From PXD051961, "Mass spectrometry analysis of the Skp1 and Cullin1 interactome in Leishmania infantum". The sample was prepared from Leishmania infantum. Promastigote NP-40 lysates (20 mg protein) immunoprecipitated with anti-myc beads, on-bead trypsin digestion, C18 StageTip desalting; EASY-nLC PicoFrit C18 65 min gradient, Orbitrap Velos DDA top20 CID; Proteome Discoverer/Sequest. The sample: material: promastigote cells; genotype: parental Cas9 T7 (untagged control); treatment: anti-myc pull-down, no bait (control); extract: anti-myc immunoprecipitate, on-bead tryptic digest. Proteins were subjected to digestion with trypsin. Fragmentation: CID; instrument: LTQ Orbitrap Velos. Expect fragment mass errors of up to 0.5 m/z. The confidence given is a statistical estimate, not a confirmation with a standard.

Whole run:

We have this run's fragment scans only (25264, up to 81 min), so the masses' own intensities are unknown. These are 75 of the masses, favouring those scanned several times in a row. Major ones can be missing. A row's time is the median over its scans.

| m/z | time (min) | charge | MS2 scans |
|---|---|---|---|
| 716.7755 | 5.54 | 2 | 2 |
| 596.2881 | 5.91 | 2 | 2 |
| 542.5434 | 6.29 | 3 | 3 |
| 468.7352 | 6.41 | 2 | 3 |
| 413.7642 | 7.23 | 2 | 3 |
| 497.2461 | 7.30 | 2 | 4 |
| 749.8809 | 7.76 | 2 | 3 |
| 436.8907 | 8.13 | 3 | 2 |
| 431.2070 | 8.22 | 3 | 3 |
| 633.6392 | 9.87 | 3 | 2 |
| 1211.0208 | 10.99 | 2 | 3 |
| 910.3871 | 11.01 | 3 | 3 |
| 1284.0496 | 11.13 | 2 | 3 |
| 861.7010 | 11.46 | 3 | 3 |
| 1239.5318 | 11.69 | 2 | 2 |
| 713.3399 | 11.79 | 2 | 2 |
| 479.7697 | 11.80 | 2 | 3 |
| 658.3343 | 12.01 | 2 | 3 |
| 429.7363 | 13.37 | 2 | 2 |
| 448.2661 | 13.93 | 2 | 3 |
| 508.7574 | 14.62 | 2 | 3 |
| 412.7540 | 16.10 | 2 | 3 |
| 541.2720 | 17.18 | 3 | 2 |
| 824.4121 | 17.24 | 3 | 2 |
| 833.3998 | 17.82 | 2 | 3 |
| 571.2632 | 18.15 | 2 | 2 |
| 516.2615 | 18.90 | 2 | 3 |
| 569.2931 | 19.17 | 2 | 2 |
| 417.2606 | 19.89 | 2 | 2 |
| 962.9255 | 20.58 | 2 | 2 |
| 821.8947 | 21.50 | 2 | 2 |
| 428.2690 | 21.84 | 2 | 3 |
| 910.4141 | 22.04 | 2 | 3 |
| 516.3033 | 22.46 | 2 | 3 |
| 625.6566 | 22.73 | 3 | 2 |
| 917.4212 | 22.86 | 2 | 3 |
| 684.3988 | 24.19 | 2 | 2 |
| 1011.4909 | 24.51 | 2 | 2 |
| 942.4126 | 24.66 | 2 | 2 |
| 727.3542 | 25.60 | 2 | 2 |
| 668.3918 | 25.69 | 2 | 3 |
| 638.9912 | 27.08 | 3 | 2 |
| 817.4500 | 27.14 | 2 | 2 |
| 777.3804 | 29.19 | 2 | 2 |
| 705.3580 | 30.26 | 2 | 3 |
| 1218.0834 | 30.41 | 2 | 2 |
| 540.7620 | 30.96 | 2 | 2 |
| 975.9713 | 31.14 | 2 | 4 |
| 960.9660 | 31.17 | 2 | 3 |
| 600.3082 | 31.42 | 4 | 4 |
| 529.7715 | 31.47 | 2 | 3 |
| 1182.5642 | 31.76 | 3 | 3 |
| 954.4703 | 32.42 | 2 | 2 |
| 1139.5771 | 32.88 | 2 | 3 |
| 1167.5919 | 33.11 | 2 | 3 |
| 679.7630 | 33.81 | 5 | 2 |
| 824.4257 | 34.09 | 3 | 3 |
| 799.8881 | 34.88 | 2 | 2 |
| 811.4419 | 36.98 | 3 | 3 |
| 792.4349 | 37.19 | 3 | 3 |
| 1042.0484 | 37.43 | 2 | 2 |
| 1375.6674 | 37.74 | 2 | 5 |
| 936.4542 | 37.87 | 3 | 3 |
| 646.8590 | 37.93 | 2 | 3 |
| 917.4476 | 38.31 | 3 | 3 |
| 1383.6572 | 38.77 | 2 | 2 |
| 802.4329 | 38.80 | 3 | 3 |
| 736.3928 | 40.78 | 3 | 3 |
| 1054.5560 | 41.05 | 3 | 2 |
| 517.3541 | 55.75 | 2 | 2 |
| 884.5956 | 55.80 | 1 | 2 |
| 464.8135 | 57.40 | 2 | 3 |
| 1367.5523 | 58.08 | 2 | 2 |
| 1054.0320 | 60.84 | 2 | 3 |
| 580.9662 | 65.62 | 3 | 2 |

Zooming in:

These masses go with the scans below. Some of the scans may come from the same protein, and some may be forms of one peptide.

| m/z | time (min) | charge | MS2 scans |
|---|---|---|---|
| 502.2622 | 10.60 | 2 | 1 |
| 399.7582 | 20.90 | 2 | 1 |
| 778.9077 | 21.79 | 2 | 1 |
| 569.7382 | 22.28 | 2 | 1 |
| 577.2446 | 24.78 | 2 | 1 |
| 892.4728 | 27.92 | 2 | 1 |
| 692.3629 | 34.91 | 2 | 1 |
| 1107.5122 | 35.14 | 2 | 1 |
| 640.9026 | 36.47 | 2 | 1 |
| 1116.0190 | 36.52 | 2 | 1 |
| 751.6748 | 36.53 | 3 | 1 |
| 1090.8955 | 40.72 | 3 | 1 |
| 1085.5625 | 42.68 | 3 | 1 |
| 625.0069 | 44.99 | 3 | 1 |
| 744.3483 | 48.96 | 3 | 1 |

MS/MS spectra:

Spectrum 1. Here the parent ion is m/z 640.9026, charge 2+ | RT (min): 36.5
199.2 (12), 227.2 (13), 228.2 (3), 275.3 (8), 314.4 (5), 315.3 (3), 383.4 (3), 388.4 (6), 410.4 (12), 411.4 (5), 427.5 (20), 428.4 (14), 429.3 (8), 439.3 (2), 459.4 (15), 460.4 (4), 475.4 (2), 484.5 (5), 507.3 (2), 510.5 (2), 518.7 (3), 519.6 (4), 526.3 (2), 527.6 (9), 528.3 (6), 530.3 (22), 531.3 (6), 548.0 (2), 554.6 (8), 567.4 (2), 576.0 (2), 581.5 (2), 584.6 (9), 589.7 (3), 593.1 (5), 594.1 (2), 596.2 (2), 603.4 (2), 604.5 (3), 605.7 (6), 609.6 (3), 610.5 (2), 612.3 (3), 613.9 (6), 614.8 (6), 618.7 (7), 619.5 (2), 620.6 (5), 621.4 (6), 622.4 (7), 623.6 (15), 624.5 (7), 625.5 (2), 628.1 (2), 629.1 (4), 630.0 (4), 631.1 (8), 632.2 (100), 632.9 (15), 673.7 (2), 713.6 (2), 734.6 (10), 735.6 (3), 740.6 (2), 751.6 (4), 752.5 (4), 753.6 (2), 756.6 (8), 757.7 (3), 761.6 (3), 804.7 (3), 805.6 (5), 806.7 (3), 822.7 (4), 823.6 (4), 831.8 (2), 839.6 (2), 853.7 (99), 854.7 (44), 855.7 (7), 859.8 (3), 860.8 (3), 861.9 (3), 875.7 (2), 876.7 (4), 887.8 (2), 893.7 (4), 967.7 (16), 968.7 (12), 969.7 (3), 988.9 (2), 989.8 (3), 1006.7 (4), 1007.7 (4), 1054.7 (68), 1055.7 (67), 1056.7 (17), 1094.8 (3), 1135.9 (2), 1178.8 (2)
Peak labels: a2+ 199.2, b2+ 227.2, y3+ 275.3, b3+ 314.4, y4+ 388.4, b4-H2O+ 410.4, y9++ 427.5, b4+ 428.4, y5+ 459.4, y5+ isotope 460.4, b5-H2O+ 507.3, y6+ 530.3, y6+ isotope 531.3, y12++ 584.6, b6-NH3+ 621.4, precursor-H2O++ 632.2, b7-NH3+ 734.6, b7-NH3+ isotope 735.6, b7+ 751.6, y8+ 756.6, y8+ isotope 757.7, b8-H2O+ 804.7, b8-NH3+ 805.6, b8-NH3+ isotope 806.7, b8+ 822.7, y9+ 853.7, y9+ isotope 854.7, b9-NH3+ 876.7, b9+ 893.7, y10+ 967.7, y10+ isotope 968.7, b10+ 1006.7, y11+ 1054.7
Top hit: LLSNPILAAIGAK (confidence 99%)
Protein: 9,11-endoperoxide prostaglandin H2 reductase (LINF_310029700, A0A6L0XW33)

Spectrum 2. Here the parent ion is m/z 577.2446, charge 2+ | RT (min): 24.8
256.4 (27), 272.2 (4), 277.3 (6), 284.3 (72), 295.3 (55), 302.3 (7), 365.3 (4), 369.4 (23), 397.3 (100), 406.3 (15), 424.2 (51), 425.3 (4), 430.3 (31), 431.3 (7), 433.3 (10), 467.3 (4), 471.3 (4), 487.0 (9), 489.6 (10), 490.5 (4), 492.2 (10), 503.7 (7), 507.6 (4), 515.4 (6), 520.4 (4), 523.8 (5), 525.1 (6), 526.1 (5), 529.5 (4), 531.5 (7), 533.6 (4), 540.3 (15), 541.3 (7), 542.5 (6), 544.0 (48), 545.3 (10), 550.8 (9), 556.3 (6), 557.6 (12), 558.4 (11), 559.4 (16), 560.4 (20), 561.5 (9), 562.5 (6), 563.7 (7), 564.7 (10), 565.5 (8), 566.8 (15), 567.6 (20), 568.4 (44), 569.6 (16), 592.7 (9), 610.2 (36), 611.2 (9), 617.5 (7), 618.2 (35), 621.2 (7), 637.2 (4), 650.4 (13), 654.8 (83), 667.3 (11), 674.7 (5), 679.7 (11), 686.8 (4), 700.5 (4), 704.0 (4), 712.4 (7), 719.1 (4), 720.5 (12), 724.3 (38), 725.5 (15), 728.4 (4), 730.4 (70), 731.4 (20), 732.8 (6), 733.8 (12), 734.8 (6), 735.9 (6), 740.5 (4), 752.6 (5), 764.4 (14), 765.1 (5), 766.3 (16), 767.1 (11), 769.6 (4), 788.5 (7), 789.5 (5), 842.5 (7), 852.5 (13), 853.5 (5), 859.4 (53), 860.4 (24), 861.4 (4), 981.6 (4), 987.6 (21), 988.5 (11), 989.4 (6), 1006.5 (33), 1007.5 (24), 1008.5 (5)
Peak labels: b3-H2O+ 284.3, y2+ 295.3, b3+ 302.3, y3+ 424.2, y3+ isotope 425.3, b4+ 430.3, b4+ isotope 431.3, precursor-H2O++ 568.4, y4+ 610.2, y4+ isotope 611.2, y5+ 667.3, b7-H2O+ 712.4, y6+ 724.3, y6+ isotope 725.5, b7+ 730.4, b7+ isotope 731.4, y7+ 852.5, y7+ isotope 853.5, b8+ 859.4, b8+ isotope 860.4, b9+ 1006.5, b9+ isotope 1007.5
Top hit: ATEQGGWEFE (confidence 99%)
Protein: Hypothetical_protein_-_conserved (LINF_300035800, A0A6L0XK00)

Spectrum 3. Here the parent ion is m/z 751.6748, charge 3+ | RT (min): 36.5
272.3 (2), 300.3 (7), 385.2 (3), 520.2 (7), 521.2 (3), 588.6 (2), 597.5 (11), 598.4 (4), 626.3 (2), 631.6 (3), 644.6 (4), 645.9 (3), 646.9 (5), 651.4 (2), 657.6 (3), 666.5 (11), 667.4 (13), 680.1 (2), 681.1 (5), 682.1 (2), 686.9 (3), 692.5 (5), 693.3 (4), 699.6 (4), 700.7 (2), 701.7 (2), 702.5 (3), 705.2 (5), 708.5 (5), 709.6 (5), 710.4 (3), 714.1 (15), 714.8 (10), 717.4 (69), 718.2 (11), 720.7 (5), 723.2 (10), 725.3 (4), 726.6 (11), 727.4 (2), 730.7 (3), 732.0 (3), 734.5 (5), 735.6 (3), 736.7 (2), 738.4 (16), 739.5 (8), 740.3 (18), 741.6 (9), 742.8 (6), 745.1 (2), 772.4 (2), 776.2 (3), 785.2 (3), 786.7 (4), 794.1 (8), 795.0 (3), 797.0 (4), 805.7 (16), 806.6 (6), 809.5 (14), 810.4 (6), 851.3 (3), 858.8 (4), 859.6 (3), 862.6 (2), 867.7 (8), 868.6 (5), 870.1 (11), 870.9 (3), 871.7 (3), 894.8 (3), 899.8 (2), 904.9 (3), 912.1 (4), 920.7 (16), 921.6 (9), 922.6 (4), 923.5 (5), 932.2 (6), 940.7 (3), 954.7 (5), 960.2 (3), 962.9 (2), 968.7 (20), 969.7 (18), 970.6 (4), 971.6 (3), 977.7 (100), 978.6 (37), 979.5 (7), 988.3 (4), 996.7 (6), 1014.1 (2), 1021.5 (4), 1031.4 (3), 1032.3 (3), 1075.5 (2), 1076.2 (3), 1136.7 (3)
Peak labels: none made
Top hit: no peptide assigned

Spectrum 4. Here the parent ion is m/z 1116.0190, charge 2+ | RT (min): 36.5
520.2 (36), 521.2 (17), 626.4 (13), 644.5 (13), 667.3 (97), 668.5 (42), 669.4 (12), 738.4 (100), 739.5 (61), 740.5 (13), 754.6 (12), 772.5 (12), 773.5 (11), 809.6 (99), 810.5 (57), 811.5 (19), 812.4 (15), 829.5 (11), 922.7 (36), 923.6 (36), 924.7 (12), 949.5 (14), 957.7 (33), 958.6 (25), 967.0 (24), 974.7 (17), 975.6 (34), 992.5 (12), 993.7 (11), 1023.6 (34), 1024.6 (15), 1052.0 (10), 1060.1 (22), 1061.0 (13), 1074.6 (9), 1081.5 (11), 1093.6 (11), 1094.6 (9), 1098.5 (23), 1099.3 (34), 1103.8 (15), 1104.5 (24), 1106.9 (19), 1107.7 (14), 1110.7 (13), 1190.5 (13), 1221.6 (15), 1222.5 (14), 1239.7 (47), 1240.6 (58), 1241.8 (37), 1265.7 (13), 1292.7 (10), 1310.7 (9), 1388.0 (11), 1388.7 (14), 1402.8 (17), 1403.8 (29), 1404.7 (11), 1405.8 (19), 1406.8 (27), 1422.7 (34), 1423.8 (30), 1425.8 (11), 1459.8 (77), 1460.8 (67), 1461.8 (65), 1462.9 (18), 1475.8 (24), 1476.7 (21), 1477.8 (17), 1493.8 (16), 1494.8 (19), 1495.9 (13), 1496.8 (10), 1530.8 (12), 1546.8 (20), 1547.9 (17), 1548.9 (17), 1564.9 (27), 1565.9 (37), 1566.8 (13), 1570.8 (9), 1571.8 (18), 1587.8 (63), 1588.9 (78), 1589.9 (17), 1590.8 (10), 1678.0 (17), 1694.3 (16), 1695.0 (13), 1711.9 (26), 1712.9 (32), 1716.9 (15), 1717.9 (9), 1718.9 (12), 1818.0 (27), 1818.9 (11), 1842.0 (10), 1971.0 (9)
Peak labels: y4+ 520.2, y4+ isotope 521.2, b5-H2O+ 626.4, b5+ 644.5, y5+ 667.3, y5+ isotope 668.5, y6+ 738.4, y6+ isotope 739.5, b6+ 772.5, y7+ 809.6, y7+ isotope 810.5, b7+ 829.5, y8+ 922.7, b8-NH3+ 975.6, b8+ 992.5, y9+ 1023.6, y9+ isotope 1024.6, y10-NH3+ or a9+ 1093.6, b9-NH3+ 1104.5, y10+ 1110.7, b10-H2O+ 1190.5, y11+ 1239.7, b11-NH3+ 1292.7, y12+ 1402.8, b12-NH3+ 1405.8, b12+ 1422.7, b12+ isotope 1423.8, y13+ 1459.8, y13+ isotope 1460.8, b13-H2O+ 1475.8, b13-H2O+ isotope 1476.7, b13+ 1493.8, b14-H2O+ 1546.8, b14+ 1564.9, y14-NH3+ 1570.8, y14+ 1587.8, b15+ 1711.9, b15+ isotope 1712.9, y15+ 1716.9, y15+ isotope 1717.9, y16+ 1818.0, y16+ isotope 1818.9
Top hit: LWNTEQGYESTLAAFEESR (confidence 99%)
Protein: 9,11-endoperoxide prostaglandin H2 reductase (LINF_310029700, A0A6L0XW33)

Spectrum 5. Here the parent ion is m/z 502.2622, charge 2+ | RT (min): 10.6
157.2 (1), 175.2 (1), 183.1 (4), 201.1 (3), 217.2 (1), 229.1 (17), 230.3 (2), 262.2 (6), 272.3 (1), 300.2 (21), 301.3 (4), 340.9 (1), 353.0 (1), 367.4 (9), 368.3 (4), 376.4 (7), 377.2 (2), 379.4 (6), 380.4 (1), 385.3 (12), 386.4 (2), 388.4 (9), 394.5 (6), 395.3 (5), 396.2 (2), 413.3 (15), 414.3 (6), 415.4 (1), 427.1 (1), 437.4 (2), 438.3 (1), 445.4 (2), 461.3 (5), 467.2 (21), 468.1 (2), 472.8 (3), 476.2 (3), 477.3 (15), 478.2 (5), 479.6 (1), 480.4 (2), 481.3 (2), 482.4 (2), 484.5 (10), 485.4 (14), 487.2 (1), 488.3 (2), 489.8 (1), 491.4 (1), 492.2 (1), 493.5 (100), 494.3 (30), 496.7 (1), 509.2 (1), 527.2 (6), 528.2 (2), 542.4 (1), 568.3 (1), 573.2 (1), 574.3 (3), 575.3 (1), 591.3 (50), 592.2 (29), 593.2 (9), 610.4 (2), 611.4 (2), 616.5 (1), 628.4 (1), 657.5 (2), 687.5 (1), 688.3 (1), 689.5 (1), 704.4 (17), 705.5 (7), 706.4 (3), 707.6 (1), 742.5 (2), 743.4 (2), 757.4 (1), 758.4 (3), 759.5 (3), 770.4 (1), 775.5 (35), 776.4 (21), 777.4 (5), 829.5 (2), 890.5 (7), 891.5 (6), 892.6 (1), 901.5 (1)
Peak labels: a2+ 201.1, b2+ 229.1, y2+ 262.2, b3+ 300.2, y3+ 376.4, y3+ isotope 377.2, y7++ 388.4, b4+ 413.3, y4+ 477.3, y4+ isotope 478.2, precursor-H2O++ 493.5, b5+ 527.2, b5+ isotope 528.2, y5-NH3+ 574.3, y5-NH3+ isotope 575.3, y5+ 591.3, b6-H2O+ 610.4, y6+ 704.4, y6+ isotope 705.5, y7-NH3+ 758.4, y7+ 775.5, y7+ isotope 776.4, y8+ 890.5
Top hit: IDALNTNSR (confidence 99%)
Protein: 9,11-endoperoxide prostaglandin H2 reductase (LINF_310029700, A0A6L0XW33)

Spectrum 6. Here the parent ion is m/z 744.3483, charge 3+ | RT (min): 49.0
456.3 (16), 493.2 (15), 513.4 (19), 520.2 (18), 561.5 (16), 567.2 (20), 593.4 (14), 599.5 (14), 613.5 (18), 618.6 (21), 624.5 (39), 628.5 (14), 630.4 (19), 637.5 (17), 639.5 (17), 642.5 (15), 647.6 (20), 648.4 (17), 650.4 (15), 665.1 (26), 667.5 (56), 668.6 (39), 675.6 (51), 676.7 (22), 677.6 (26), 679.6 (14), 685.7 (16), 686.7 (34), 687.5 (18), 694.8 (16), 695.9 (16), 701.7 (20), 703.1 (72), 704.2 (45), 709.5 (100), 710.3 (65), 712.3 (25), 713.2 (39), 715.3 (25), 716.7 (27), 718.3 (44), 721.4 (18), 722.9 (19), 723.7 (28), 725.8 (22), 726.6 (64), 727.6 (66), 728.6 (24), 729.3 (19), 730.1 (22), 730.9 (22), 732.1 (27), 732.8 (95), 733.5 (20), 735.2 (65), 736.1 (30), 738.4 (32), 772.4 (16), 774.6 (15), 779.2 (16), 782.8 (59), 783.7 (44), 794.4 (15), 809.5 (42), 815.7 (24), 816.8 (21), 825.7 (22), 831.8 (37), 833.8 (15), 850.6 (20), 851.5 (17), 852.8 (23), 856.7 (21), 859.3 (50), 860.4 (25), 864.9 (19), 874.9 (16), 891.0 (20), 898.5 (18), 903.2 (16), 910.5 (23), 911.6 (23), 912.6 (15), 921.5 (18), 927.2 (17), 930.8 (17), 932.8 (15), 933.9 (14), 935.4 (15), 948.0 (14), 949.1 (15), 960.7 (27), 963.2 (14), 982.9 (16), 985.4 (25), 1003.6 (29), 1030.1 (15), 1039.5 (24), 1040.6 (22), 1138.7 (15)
The same neutral mass as scan 4, at another charge, but 12 min later. Shared peaks include scan 4's b6+, y4+, y5+, y6+ and y7+.
Peak labels: y4+ 520.2, b9++ 561.5, y5+ 667.5, b12-H2O++ 703.1, y6+ 738.4, b6+ 772.4, b14++ 782.8, y7+ 809.5, b15++ 856.7, y15++ 859.3
Top hit: LWNTEQGYESTLAAFEESR (confidence 90%)
Protein: 9,11-endoperoxide prostaglandin H2 reductase (LINF_310029700, A0A6L0XW33)

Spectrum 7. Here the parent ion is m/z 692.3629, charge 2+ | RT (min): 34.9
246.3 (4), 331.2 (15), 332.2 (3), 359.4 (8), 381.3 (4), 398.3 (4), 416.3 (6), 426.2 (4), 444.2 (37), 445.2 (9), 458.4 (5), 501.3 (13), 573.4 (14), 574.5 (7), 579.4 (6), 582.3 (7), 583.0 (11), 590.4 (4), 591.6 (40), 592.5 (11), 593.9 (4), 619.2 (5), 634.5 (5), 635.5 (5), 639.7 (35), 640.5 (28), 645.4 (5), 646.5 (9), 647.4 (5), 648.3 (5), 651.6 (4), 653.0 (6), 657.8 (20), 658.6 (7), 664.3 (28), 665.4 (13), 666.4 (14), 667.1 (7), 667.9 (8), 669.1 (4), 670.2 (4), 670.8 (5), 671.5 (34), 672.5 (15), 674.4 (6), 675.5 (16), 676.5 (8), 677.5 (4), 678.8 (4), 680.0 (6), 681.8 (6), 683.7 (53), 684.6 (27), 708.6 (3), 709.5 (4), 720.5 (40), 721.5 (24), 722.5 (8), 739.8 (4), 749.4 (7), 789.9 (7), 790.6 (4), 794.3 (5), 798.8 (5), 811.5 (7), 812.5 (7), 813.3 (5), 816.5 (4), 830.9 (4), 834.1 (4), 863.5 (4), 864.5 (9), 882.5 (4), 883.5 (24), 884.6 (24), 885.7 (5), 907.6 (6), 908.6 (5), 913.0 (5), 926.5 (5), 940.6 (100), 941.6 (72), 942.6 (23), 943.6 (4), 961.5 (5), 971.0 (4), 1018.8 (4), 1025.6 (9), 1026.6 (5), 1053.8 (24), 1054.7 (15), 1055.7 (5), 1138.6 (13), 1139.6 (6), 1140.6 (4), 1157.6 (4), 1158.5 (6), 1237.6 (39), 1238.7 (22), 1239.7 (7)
Peak labels: y2+ 246.3, b3+ 331.2, y3+ 359.4, a4+ 416.3, b4-H2O+ 426.2, b4+ 444.2, b4+ isotope 445.2, y4+ 458.4, b5+ 501.3, y5+ 573.4, y5+ isotope 574.5, y10++ 591.6, b6+ 664.3, b6+ isotope 665.4, precursor-H2O++ 683.7, y6+ 720.5, y6+ isotope 721.5, b7-NH3+ 794.3, b7+ 811.5, y7+ 883.5, b8+ 926.5, y8+ 940.6, y8+ isotope 941.6, b9+ 1025.6, b9+ isotope 1026.6, y9+ 1053.8, y9+ isotope 1054.7, b10+ 1138.6, b10+ isotope 1139.6, b11+ 1237.6, b11+ isotope 1238.7
Top hit: SDQLGYFDVLVK (confidence 99%)
Protein: NADH-cytochrome b5 reductase (LINJ_22_0600, A4HZV4)

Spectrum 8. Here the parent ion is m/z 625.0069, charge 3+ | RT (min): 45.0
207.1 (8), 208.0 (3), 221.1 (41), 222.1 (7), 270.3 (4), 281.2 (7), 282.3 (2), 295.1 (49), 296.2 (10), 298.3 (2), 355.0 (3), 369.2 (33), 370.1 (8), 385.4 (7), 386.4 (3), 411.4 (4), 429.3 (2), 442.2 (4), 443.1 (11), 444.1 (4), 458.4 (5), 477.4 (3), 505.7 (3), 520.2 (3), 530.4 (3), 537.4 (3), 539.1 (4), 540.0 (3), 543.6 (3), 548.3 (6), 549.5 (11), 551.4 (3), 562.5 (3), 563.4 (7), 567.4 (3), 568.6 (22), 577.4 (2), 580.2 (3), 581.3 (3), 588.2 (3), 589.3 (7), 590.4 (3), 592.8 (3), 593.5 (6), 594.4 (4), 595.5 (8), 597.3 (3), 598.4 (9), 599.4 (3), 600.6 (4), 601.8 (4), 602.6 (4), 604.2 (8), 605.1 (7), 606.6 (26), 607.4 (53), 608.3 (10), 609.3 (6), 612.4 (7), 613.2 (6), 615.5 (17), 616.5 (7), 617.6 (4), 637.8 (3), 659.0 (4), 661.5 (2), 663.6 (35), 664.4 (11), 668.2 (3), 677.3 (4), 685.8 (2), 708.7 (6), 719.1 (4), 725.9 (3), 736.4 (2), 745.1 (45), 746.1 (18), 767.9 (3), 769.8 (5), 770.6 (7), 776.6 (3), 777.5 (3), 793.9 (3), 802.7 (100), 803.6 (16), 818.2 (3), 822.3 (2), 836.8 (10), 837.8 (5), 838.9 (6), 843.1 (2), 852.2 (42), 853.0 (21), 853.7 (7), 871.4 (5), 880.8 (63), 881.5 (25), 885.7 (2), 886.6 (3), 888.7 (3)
Peak labels: b5+ 548.3, y8++ 549.5, y13+++ 568.6, y10++ 663.6, y11++ 745.1, y12++ 802.7, y13++ 852.2, y14++ 880.8
Top hit: LGVDYIDLYLIHWPR (confidence 99%)
Protein: 9,11-endoperoxide prostaglandin H2 reductase (LINF_310029700, A0A6L0XW33)

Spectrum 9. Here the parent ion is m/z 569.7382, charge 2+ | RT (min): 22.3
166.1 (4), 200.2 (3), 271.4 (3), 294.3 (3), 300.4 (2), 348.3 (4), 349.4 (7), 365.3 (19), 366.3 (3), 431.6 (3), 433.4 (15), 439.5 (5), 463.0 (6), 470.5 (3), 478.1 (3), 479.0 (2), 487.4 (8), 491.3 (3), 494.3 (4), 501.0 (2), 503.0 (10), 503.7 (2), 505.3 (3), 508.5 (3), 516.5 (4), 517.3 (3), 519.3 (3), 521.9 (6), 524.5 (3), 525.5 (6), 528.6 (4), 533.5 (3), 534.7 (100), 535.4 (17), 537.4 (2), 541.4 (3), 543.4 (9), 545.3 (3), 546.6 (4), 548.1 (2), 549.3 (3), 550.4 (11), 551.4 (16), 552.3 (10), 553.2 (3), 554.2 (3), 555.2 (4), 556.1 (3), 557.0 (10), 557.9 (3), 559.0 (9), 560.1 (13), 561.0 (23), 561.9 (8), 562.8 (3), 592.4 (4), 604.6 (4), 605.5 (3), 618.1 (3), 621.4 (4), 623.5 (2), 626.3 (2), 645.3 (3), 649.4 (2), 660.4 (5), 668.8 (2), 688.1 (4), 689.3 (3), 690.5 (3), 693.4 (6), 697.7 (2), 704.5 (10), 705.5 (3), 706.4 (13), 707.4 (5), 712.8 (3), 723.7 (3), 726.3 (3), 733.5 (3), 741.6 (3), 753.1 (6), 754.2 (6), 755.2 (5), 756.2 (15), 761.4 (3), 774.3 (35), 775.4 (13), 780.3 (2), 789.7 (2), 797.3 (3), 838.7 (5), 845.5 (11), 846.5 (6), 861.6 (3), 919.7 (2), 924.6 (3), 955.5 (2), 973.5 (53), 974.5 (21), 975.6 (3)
Peak labels: y1+ 166.1, y2+ 294.3, y3+ 365.3, y3+ isotope 366.3, b4+ 433.4, y4+ 494.3, precursor-H2O++ 561.0, b6+ 645.3, y6+ 706.4, y6+ isotope 707.4, b7+ 774.3, b7+ isotope 775.4, b8+ 845.5, b8+ isotope 846.5, b9-H2O+ 955.5, b9+ 973.5, b9+ isotope 974.5
Top hit: YGPDPDEAQF (confidence 99%)
Protein: 9,11-endoperoxide prostaglandin H2 reductase (LINF_310029700, A0A6L0XW33)

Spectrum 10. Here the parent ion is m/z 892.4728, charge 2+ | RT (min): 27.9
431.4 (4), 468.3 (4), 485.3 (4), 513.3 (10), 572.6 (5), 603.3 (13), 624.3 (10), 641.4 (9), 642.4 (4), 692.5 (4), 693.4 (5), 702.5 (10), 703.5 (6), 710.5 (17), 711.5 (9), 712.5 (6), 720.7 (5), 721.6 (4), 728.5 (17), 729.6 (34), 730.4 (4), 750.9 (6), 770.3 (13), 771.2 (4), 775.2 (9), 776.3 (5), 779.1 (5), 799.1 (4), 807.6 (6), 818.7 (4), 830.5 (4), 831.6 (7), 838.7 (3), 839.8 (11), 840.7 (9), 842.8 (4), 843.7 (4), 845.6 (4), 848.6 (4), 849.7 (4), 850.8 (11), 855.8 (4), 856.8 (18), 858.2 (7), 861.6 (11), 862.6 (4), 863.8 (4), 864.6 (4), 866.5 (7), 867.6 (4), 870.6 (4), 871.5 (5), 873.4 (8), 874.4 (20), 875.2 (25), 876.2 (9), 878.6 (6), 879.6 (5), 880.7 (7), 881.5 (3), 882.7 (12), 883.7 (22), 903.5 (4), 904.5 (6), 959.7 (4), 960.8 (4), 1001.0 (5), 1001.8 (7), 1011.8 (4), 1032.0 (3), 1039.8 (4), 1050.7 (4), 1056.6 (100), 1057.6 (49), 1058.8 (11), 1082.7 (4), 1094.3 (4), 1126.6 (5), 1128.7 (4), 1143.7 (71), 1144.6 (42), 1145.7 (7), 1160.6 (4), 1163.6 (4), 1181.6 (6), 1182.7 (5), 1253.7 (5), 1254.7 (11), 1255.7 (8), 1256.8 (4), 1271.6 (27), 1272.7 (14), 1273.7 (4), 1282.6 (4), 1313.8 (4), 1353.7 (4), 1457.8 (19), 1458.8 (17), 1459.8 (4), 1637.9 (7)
Peak labels: y4+ 431.4, b5+ 513.3, y6+ 603.3, b6-NH3+ 624.3, b6+ 641.4, b6+ isotope 642.4, y7+ 702.5, y7+ isotope 703.5, b7-H2O+ 710.5, b7+ 728.5, y14++ 729.6, y8+ 831.6, y9-H2O+ 870.6, y9-NH3+ 871.5, b9-H2O+ 878.6, precursor-H2O++ 883.7, y10+ 959.7, y11+ 1056.6, y11+ isotope 1057.6, b11+ 1082.7, y12-NH3+ 1126.6, y12+ 1143.7, y12+ isotope 1144.6, b12-H2O+ 1163.6, b12+ 1181.6, b12+ isotope 1182.7, y13-H2O+ 1253.7, y13-NH3+ or a13+ 1254.7, y13+ 1271.6, y13+ isotope 1272.7, b13+ 1282.6, b14+ 1353.7, y14+ 1457.8, y14+ isotope 1458.8, b17+ 1637.9
Top hit: GLGVWQSPAGEVTANAVK (confidence 99%)
Protein: 9,11-endoperoxide prostaglandin H2 reductase (LINF_310029700, A0A6L0XW33)

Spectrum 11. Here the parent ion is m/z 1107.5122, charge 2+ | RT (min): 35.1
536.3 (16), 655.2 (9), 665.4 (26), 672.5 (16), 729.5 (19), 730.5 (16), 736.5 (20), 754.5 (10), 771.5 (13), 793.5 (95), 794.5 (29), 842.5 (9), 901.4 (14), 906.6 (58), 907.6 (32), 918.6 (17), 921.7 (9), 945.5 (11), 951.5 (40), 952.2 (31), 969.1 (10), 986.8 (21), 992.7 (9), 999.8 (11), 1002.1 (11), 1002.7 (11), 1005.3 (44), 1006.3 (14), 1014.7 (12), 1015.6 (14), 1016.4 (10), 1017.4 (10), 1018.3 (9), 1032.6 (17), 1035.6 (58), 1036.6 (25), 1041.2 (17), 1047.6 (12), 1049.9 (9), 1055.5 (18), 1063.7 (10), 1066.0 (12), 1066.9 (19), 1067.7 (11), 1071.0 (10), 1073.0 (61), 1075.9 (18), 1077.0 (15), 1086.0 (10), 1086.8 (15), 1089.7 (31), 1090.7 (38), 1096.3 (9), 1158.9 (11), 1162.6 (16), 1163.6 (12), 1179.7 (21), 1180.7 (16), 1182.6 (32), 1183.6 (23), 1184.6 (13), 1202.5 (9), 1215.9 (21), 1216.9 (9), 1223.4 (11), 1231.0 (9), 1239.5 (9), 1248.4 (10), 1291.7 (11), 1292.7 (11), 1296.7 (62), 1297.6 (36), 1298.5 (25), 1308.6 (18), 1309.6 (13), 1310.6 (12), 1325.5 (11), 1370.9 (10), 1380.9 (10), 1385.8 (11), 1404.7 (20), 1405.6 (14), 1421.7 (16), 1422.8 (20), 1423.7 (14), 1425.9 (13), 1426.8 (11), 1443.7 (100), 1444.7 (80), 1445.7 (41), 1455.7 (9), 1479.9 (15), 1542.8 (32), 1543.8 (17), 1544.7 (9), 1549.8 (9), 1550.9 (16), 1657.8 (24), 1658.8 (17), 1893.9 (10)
Peak labels: y4+ 536.3, y5+ 665.4, b6+ 672.5, y6+ 736.5, b7-NH3+ 754.5, b7+ 771.5, y7+ 793.5, y7+ isotope 794.5, b8-NH3+ 901.4, y8+ 906.6, y8+ isotope 907.6, b8+ 918.6, b9-NH3+ 1015.6, b9-NH3+ isotope 1016.4, b9+ 1032.6, y9+ 1035.6, y9+ isotope 1036.6, b10-NH3+ 1162.6, b10-NH3+ isotope 1163.6, b10+ 1179.7, b10+ isotope 1180.7, y10+ 1182.6, y10+ isotope 1183.6, b11-NH3+ 1291.7, b11-NH3+ isotope 1292.7, y11+ 1296.7, y11+ isotope 1297.6, b11+ 1308.6, b11+ isotope 1309.6, b12-NH3+ 1404.7, b12-NH3+ isotope 1405.6, b12+ 1421.7, y12+ 1443.7, y12+ isotope 1444.7, y13+ 1542.8, y13+ isotope 1543.8, b14+ 1549.8, y14+ 1657.8, y14+ isotope 1658.8
Top hit: IEENADVFNFELGAEDVM[Oxidation]R (confidence 90%)
Protein: 9,11-endoperoxide prostaglandin H2 reductase (LINF_310029700, A0A6L0XW33)

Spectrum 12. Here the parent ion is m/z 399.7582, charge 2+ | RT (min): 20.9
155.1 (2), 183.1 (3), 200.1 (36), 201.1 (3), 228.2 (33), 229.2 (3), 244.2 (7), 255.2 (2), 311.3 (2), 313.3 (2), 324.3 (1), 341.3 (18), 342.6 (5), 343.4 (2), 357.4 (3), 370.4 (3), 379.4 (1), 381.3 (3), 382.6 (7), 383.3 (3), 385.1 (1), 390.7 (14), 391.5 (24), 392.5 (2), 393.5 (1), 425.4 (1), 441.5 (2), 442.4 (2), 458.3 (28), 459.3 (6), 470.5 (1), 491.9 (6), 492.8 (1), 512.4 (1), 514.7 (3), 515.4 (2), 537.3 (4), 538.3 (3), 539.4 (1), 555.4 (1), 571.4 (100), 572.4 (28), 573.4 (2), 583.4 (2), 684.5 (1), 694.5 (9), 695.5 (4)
Peak labels: a2+ 200.1, b2+ 228.2, y2+ 244.2, b3+ 341.3, y3+ 357.4, precursor-H2O++ 390.7, y4+ 458.3, y4+ isotope 459.3, y5+ 571.4, y5+ isotope 572.4
Top hit: NLITIPK (confidence 99%)
Protein: 9,11-endoperoxide prostaglandin H2 reductase (LINF_310029700, A0A6L0XW33)

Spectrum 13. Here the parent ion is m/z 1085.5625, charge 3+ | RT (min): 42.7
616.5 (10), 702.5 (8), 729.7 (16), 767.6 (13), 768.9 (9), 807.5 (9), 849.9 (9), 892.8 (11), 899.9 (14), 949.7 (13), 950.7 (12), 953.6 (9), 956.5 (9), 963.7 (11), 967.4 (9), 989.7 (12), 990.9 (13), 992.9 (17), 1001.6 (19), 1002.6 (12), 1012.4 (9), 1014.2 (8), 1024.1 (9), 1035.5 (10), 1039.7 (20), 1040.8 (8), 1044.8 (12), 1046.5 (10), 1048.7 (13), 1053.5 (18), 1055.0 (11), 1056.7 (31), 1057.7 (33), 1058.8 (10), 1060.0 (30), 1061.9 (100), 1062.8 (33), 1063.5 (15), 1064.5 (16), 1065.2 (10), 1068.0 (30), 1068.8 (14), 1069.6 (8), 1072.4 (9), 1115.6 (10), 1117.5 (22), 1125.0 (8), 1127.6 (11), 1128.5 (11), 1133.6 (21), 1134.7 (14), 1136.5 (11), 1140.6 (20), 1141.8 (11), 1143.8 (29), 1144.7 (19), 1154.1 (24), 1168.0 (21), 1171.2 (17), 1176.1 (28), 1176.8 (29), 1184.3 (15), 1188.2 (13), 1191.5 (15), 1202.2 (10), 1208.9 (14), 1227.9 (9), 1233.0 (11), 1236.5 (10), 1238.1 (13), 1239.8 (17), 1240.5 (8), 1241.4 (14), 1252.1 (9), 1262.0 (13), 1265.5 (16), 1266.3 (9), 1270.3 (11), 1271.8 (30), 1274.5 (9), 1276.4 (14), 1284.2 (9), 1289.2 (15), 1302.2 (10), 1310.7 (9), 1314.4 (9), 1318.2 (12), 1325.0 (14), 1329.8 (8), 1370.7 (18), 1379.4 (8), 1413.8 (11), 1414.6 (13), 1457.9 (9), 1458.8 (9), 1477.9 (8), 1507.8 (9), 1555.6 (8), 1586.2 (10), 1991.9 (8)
Peak labels: y7+ 702.5, y14++ 729.7, y16++ 807.5, y18++ 892.8, b18++ 899.9, b19++ 992.9, y11-NH3+ 1039.7, y11-NH3+ isotope 1040.8, y11+ 1056.7, y21++ 1061.9, b11-H2O+ 1115.6, b11+ 1133.6, b11+ isotope 1134.7, y12+ 1143.8, y12+ isotope 1144.7, b23++ 1184.3, y23++ 1191.5, y24++ 1240.5, y13+ 1271.8, y14+ 1457.9, y14+ isotope 1458.8
Top hit: AMVTLSN[Deamidated]GVQMPQLGLGVWQSPAGEVTANAVK (confidence 40%) / AMVTLSNGVQMPQ[Deamidated]LGLGVWQSPAGEVTANAVK (confidence 10%) / AMVTLSNGVQ[Deamidated]MPQLGLGVWQSPAGEVTANAVK (confidence 10%) / none of these (confidence 40%)
Protein: 9,11-endoperoxide prostaglandin H2 reductase (LINF_310029700, A0A6L0XW33), if the peptide is right

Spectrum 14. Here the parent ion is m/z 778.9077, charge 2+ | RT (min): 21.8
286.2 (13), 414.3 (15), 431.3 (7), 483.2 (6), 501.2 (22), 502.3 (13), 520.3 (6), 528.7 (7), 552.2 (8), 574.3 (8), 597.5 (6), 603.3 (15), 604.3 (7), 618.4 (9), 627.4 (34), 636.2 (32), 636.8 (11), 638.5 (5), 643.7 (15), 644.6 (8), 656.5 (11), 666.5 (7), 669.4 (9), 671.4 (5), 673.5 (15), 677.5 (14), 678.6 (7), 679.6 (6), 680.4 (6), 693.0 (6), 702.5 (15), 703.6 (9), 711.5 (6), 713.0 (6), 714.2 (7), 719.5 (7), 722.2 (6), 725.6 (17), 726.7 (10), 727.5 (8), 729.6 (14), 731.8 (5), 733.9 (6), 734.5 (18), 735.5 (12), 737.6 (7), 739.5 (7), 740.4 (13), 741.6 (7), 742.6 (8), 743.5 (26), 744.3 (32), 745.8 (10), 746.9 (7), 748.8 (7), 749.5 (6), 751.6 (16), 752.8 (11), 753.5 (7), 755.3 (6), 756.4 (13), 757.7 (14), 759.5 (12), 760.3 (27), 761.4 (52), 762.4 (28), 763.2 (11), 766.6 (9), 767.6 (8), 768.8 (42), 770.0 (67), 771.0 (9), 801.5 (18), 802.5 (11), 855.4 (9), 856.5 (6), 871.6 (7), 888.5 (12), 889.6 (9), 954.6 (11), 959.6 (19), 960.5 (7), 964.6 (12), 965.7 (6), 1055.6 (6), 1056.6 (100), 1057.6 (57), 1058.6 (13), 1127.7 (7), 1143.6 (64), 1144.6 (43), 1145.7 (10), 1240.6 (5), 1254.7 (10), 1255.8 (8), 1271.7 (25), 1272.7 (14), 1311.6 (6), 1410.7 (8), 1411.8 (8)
Compared with scan 10, the neutral mass is about 227.13 Da lighter. Recurring here: that scan's y4+, y6+, y7+, y10+, y11+, y12+, y13+ and y14++. Shifted by that mass: that scan's b5+ to 286.2 (b2+ here), b6+ to 414.3 (b3+ here), b7+ to 501.2 (b4+ here), b11+ to 855.4 (b8+ here), b12+ to 954.6 (b9+ here).
Peak labels: b2+ 286.2, b3+ 414.3, y4+ 431.3, b4-H2O+ 483.2, b4+ 501.2, y6+ 603.3, y6+ isotope 604.3, y13-H2O++ 627.4, y13++ 636.2, b6+ 669.4, y7+ 702.5, y14++ 729.6, precursor-H2O++ 770.0, b8+ 855.4, b8+ isotope 856.5, y9-NH3+ 871.6, y9+ 888.5, b9+ 954.6, y10+ 959.6, y10+ isotope 960.5, b10+ 1055.6, y11+ 1056.6, y11+ isotope 1057.6, y12+ 1143.6, y12+ isotope 1144.6, b12+ 1240.6, y13-NH3+ 1254.7, y13-NH3+ isotope 1255.8, y13+ 1271.7, y13+ isotope 1272.7, b13+ 1311.6, b14+ 1410.7, b14+ isotope 1411.8
Top hit: VWQSPAGEVTANAVK (confidence 99%)
Protein: 9,11-endoperoxide prostaglandin H2 reductase (LINF_310029700, A0A6L0XW33)

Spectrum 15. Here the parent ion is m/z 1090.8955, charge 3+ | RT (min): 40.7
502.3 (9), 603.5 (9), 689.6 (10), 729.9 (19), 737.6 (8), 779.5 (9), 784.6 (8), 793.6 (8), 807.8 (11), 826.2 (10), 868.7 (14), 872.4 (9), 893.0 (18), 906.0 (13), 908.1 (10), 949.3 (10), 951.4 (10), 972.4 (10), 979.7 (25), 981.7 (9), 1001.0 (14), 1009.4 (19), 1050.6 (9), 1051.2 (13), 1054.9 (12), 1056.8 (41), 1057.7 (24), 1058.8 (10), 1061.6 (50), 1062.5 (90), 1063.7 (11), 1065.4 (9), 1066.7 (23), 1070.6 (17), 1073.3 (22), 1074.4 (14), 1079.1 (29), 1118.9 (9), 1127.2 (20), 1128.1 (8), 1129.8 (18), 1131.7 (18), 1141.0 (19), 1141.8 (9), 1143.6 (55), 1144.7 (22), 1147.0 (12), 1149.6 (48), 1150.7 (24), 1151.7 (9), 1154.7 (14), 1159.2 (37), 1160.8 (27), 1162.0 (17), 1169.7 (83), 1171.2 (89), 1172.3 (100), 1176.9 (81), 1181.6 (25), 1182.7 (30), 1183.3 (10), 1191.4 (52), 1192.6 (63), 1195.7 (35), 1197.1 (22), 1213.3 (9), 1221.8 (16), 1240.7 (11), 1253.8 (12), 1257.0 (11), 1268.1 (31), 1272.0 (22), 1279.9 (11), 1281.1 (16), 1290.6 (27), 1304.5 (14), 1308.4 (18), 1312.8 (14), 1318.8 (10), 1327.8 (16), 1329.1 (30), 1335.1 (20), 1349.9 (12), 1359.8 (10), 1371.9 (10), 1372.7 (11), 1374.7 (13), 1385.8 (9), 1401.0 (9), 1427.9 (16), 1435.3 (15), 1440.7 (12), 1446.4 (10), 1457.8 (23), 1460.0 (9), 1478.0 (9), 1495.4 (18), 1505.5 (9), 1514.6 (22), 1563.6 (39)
Compared with scan 10, this peptide measures about 1486.73 Da heavier. Recurring here: that scan's y6+, y11+, y12+ and y14+.
Peak labels: y5+ 502.3, y6+ 603.5, y16++ 807.8, b9-NH3+ 872.4, y19++ 949.3, y11+ 1056.8, y11+ isotope 1057.7, y21++ 1061.6, y22++ 1127.2, y12+ 1143.6, y12+ isotope 1144.7, b11+ 1149.6, b11+ isotope 1150.7, b13+ 1374.7, y14+ 1457.8
Top hit: AM[Oxidation]VTLSNGVQ[Deamidated]MPQLGLGVWQSPAGEVTANAVK (confidence 55%) / AMVTLSN[Deamidated]GVQM[Oxidation]PQLGLGVWQSPAGEVTANAVK (confidence 5%) / none of these (confidence 40%)
Protein: 9,11-endoperoxide prostaglandin H2 reductase (LINF_310029700, A0A6L0XW33), if the peptide is right

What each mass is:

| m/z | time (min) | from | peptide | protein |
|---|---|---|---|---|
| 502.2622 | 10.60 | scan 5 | IDALNTNSR | 9,11-endoperoxide prostaglandin H2 reductase (A0A6L0XW33) |
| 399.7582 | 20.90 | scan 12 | NLITIPK | 9,11-endoperoxide prostaglandin H2 reductase (A0A6L0XW33) |
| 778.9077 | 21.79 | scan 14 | VWQSPAGEVTANAVK | 9,11-endoperoxide prostaglandin H2 reductase (A0A6L0XW33) |
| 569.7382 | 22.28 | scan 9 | YGPDPDEAQF | 9,11-endoperoxide prostaglandin H2 reductase (A0A6L0XW33) |
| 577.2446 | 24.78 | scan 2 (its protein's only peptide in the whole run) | ATEQGGWEFE | Hypothetical_protein_-_conserved (A0A6L0XK00) (rests on one peptide) |
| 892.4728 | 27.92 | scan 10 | GLGVWQSPAGEVTANAVK | 9,11-endoperoxide prostaglandin H2 reductase (A0A6L0XW33) |
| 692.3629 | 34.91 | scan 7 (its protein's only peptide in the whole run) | SDQLGYFDVLVK | NADH-cytochrome b5 reductase (A4HZV4) (rests on one peptide) |
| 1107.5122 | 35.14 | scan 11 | IEENADVFNFELGAEDVM[Oxidation]R | 9,11-endoperoxide prostaglandin H2 reductase (A0A6L0XW33) |
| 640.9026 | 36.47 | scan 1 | LLSNPILAAIGAK | 9,11-endoperoxide prostaglandin H2 reductase (A0A6L0XW33) |
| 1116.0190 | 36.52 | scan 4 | LWNTEQGYESTLAAFEESR | 9,11-endoperoxide prostaglandin H2 reductase (A0A6L0XW33) |
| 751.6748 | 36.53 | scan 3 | unassigned | - |
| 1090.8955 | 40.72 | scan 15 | AM[Oxidation]VTLSNGVQ[Deamidated]MPQLGLGVWQSPAGEVTANAVK (uncertain) | 9,11-endoperoxide prostaglandin H2 reductase (A0A6L0XW33), if the peptide is right |
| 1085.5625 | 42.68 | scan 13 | AMVTLSN[Deamidated]GVQMPQLGLGVWQSPAGEVTANAVK (only a guess) | 9,11-endoperoxide prostaglandin H2 reductase (A0A6L0XW33), if the peptide is right |
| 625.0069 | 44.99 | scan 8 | LGVDYIDLYLIHWPR | 9,11-endoperoxide prostaglandin H2 reductase (A0A6L0XW33) |
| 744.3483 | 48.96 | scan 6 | LWNTEQGYESTLAAFEESR | 9,11-endoperoxide prostaglandin H2 reductase (A0A6L0XW33) |

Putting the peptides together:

- Scans 1, 4, 5, 6, 8, 9, 10, 11, 12 and 14: 9 peptides of 9,11-endoperoxide prostaglandin H2 reductase (LINF_310029700, A0A6L0XW33). These scans cover residues 21-38, 80-98, 101-115, 205-217, 234-240 and 247-284 of its 284 residues. Scans 13 and 15 may belong here too.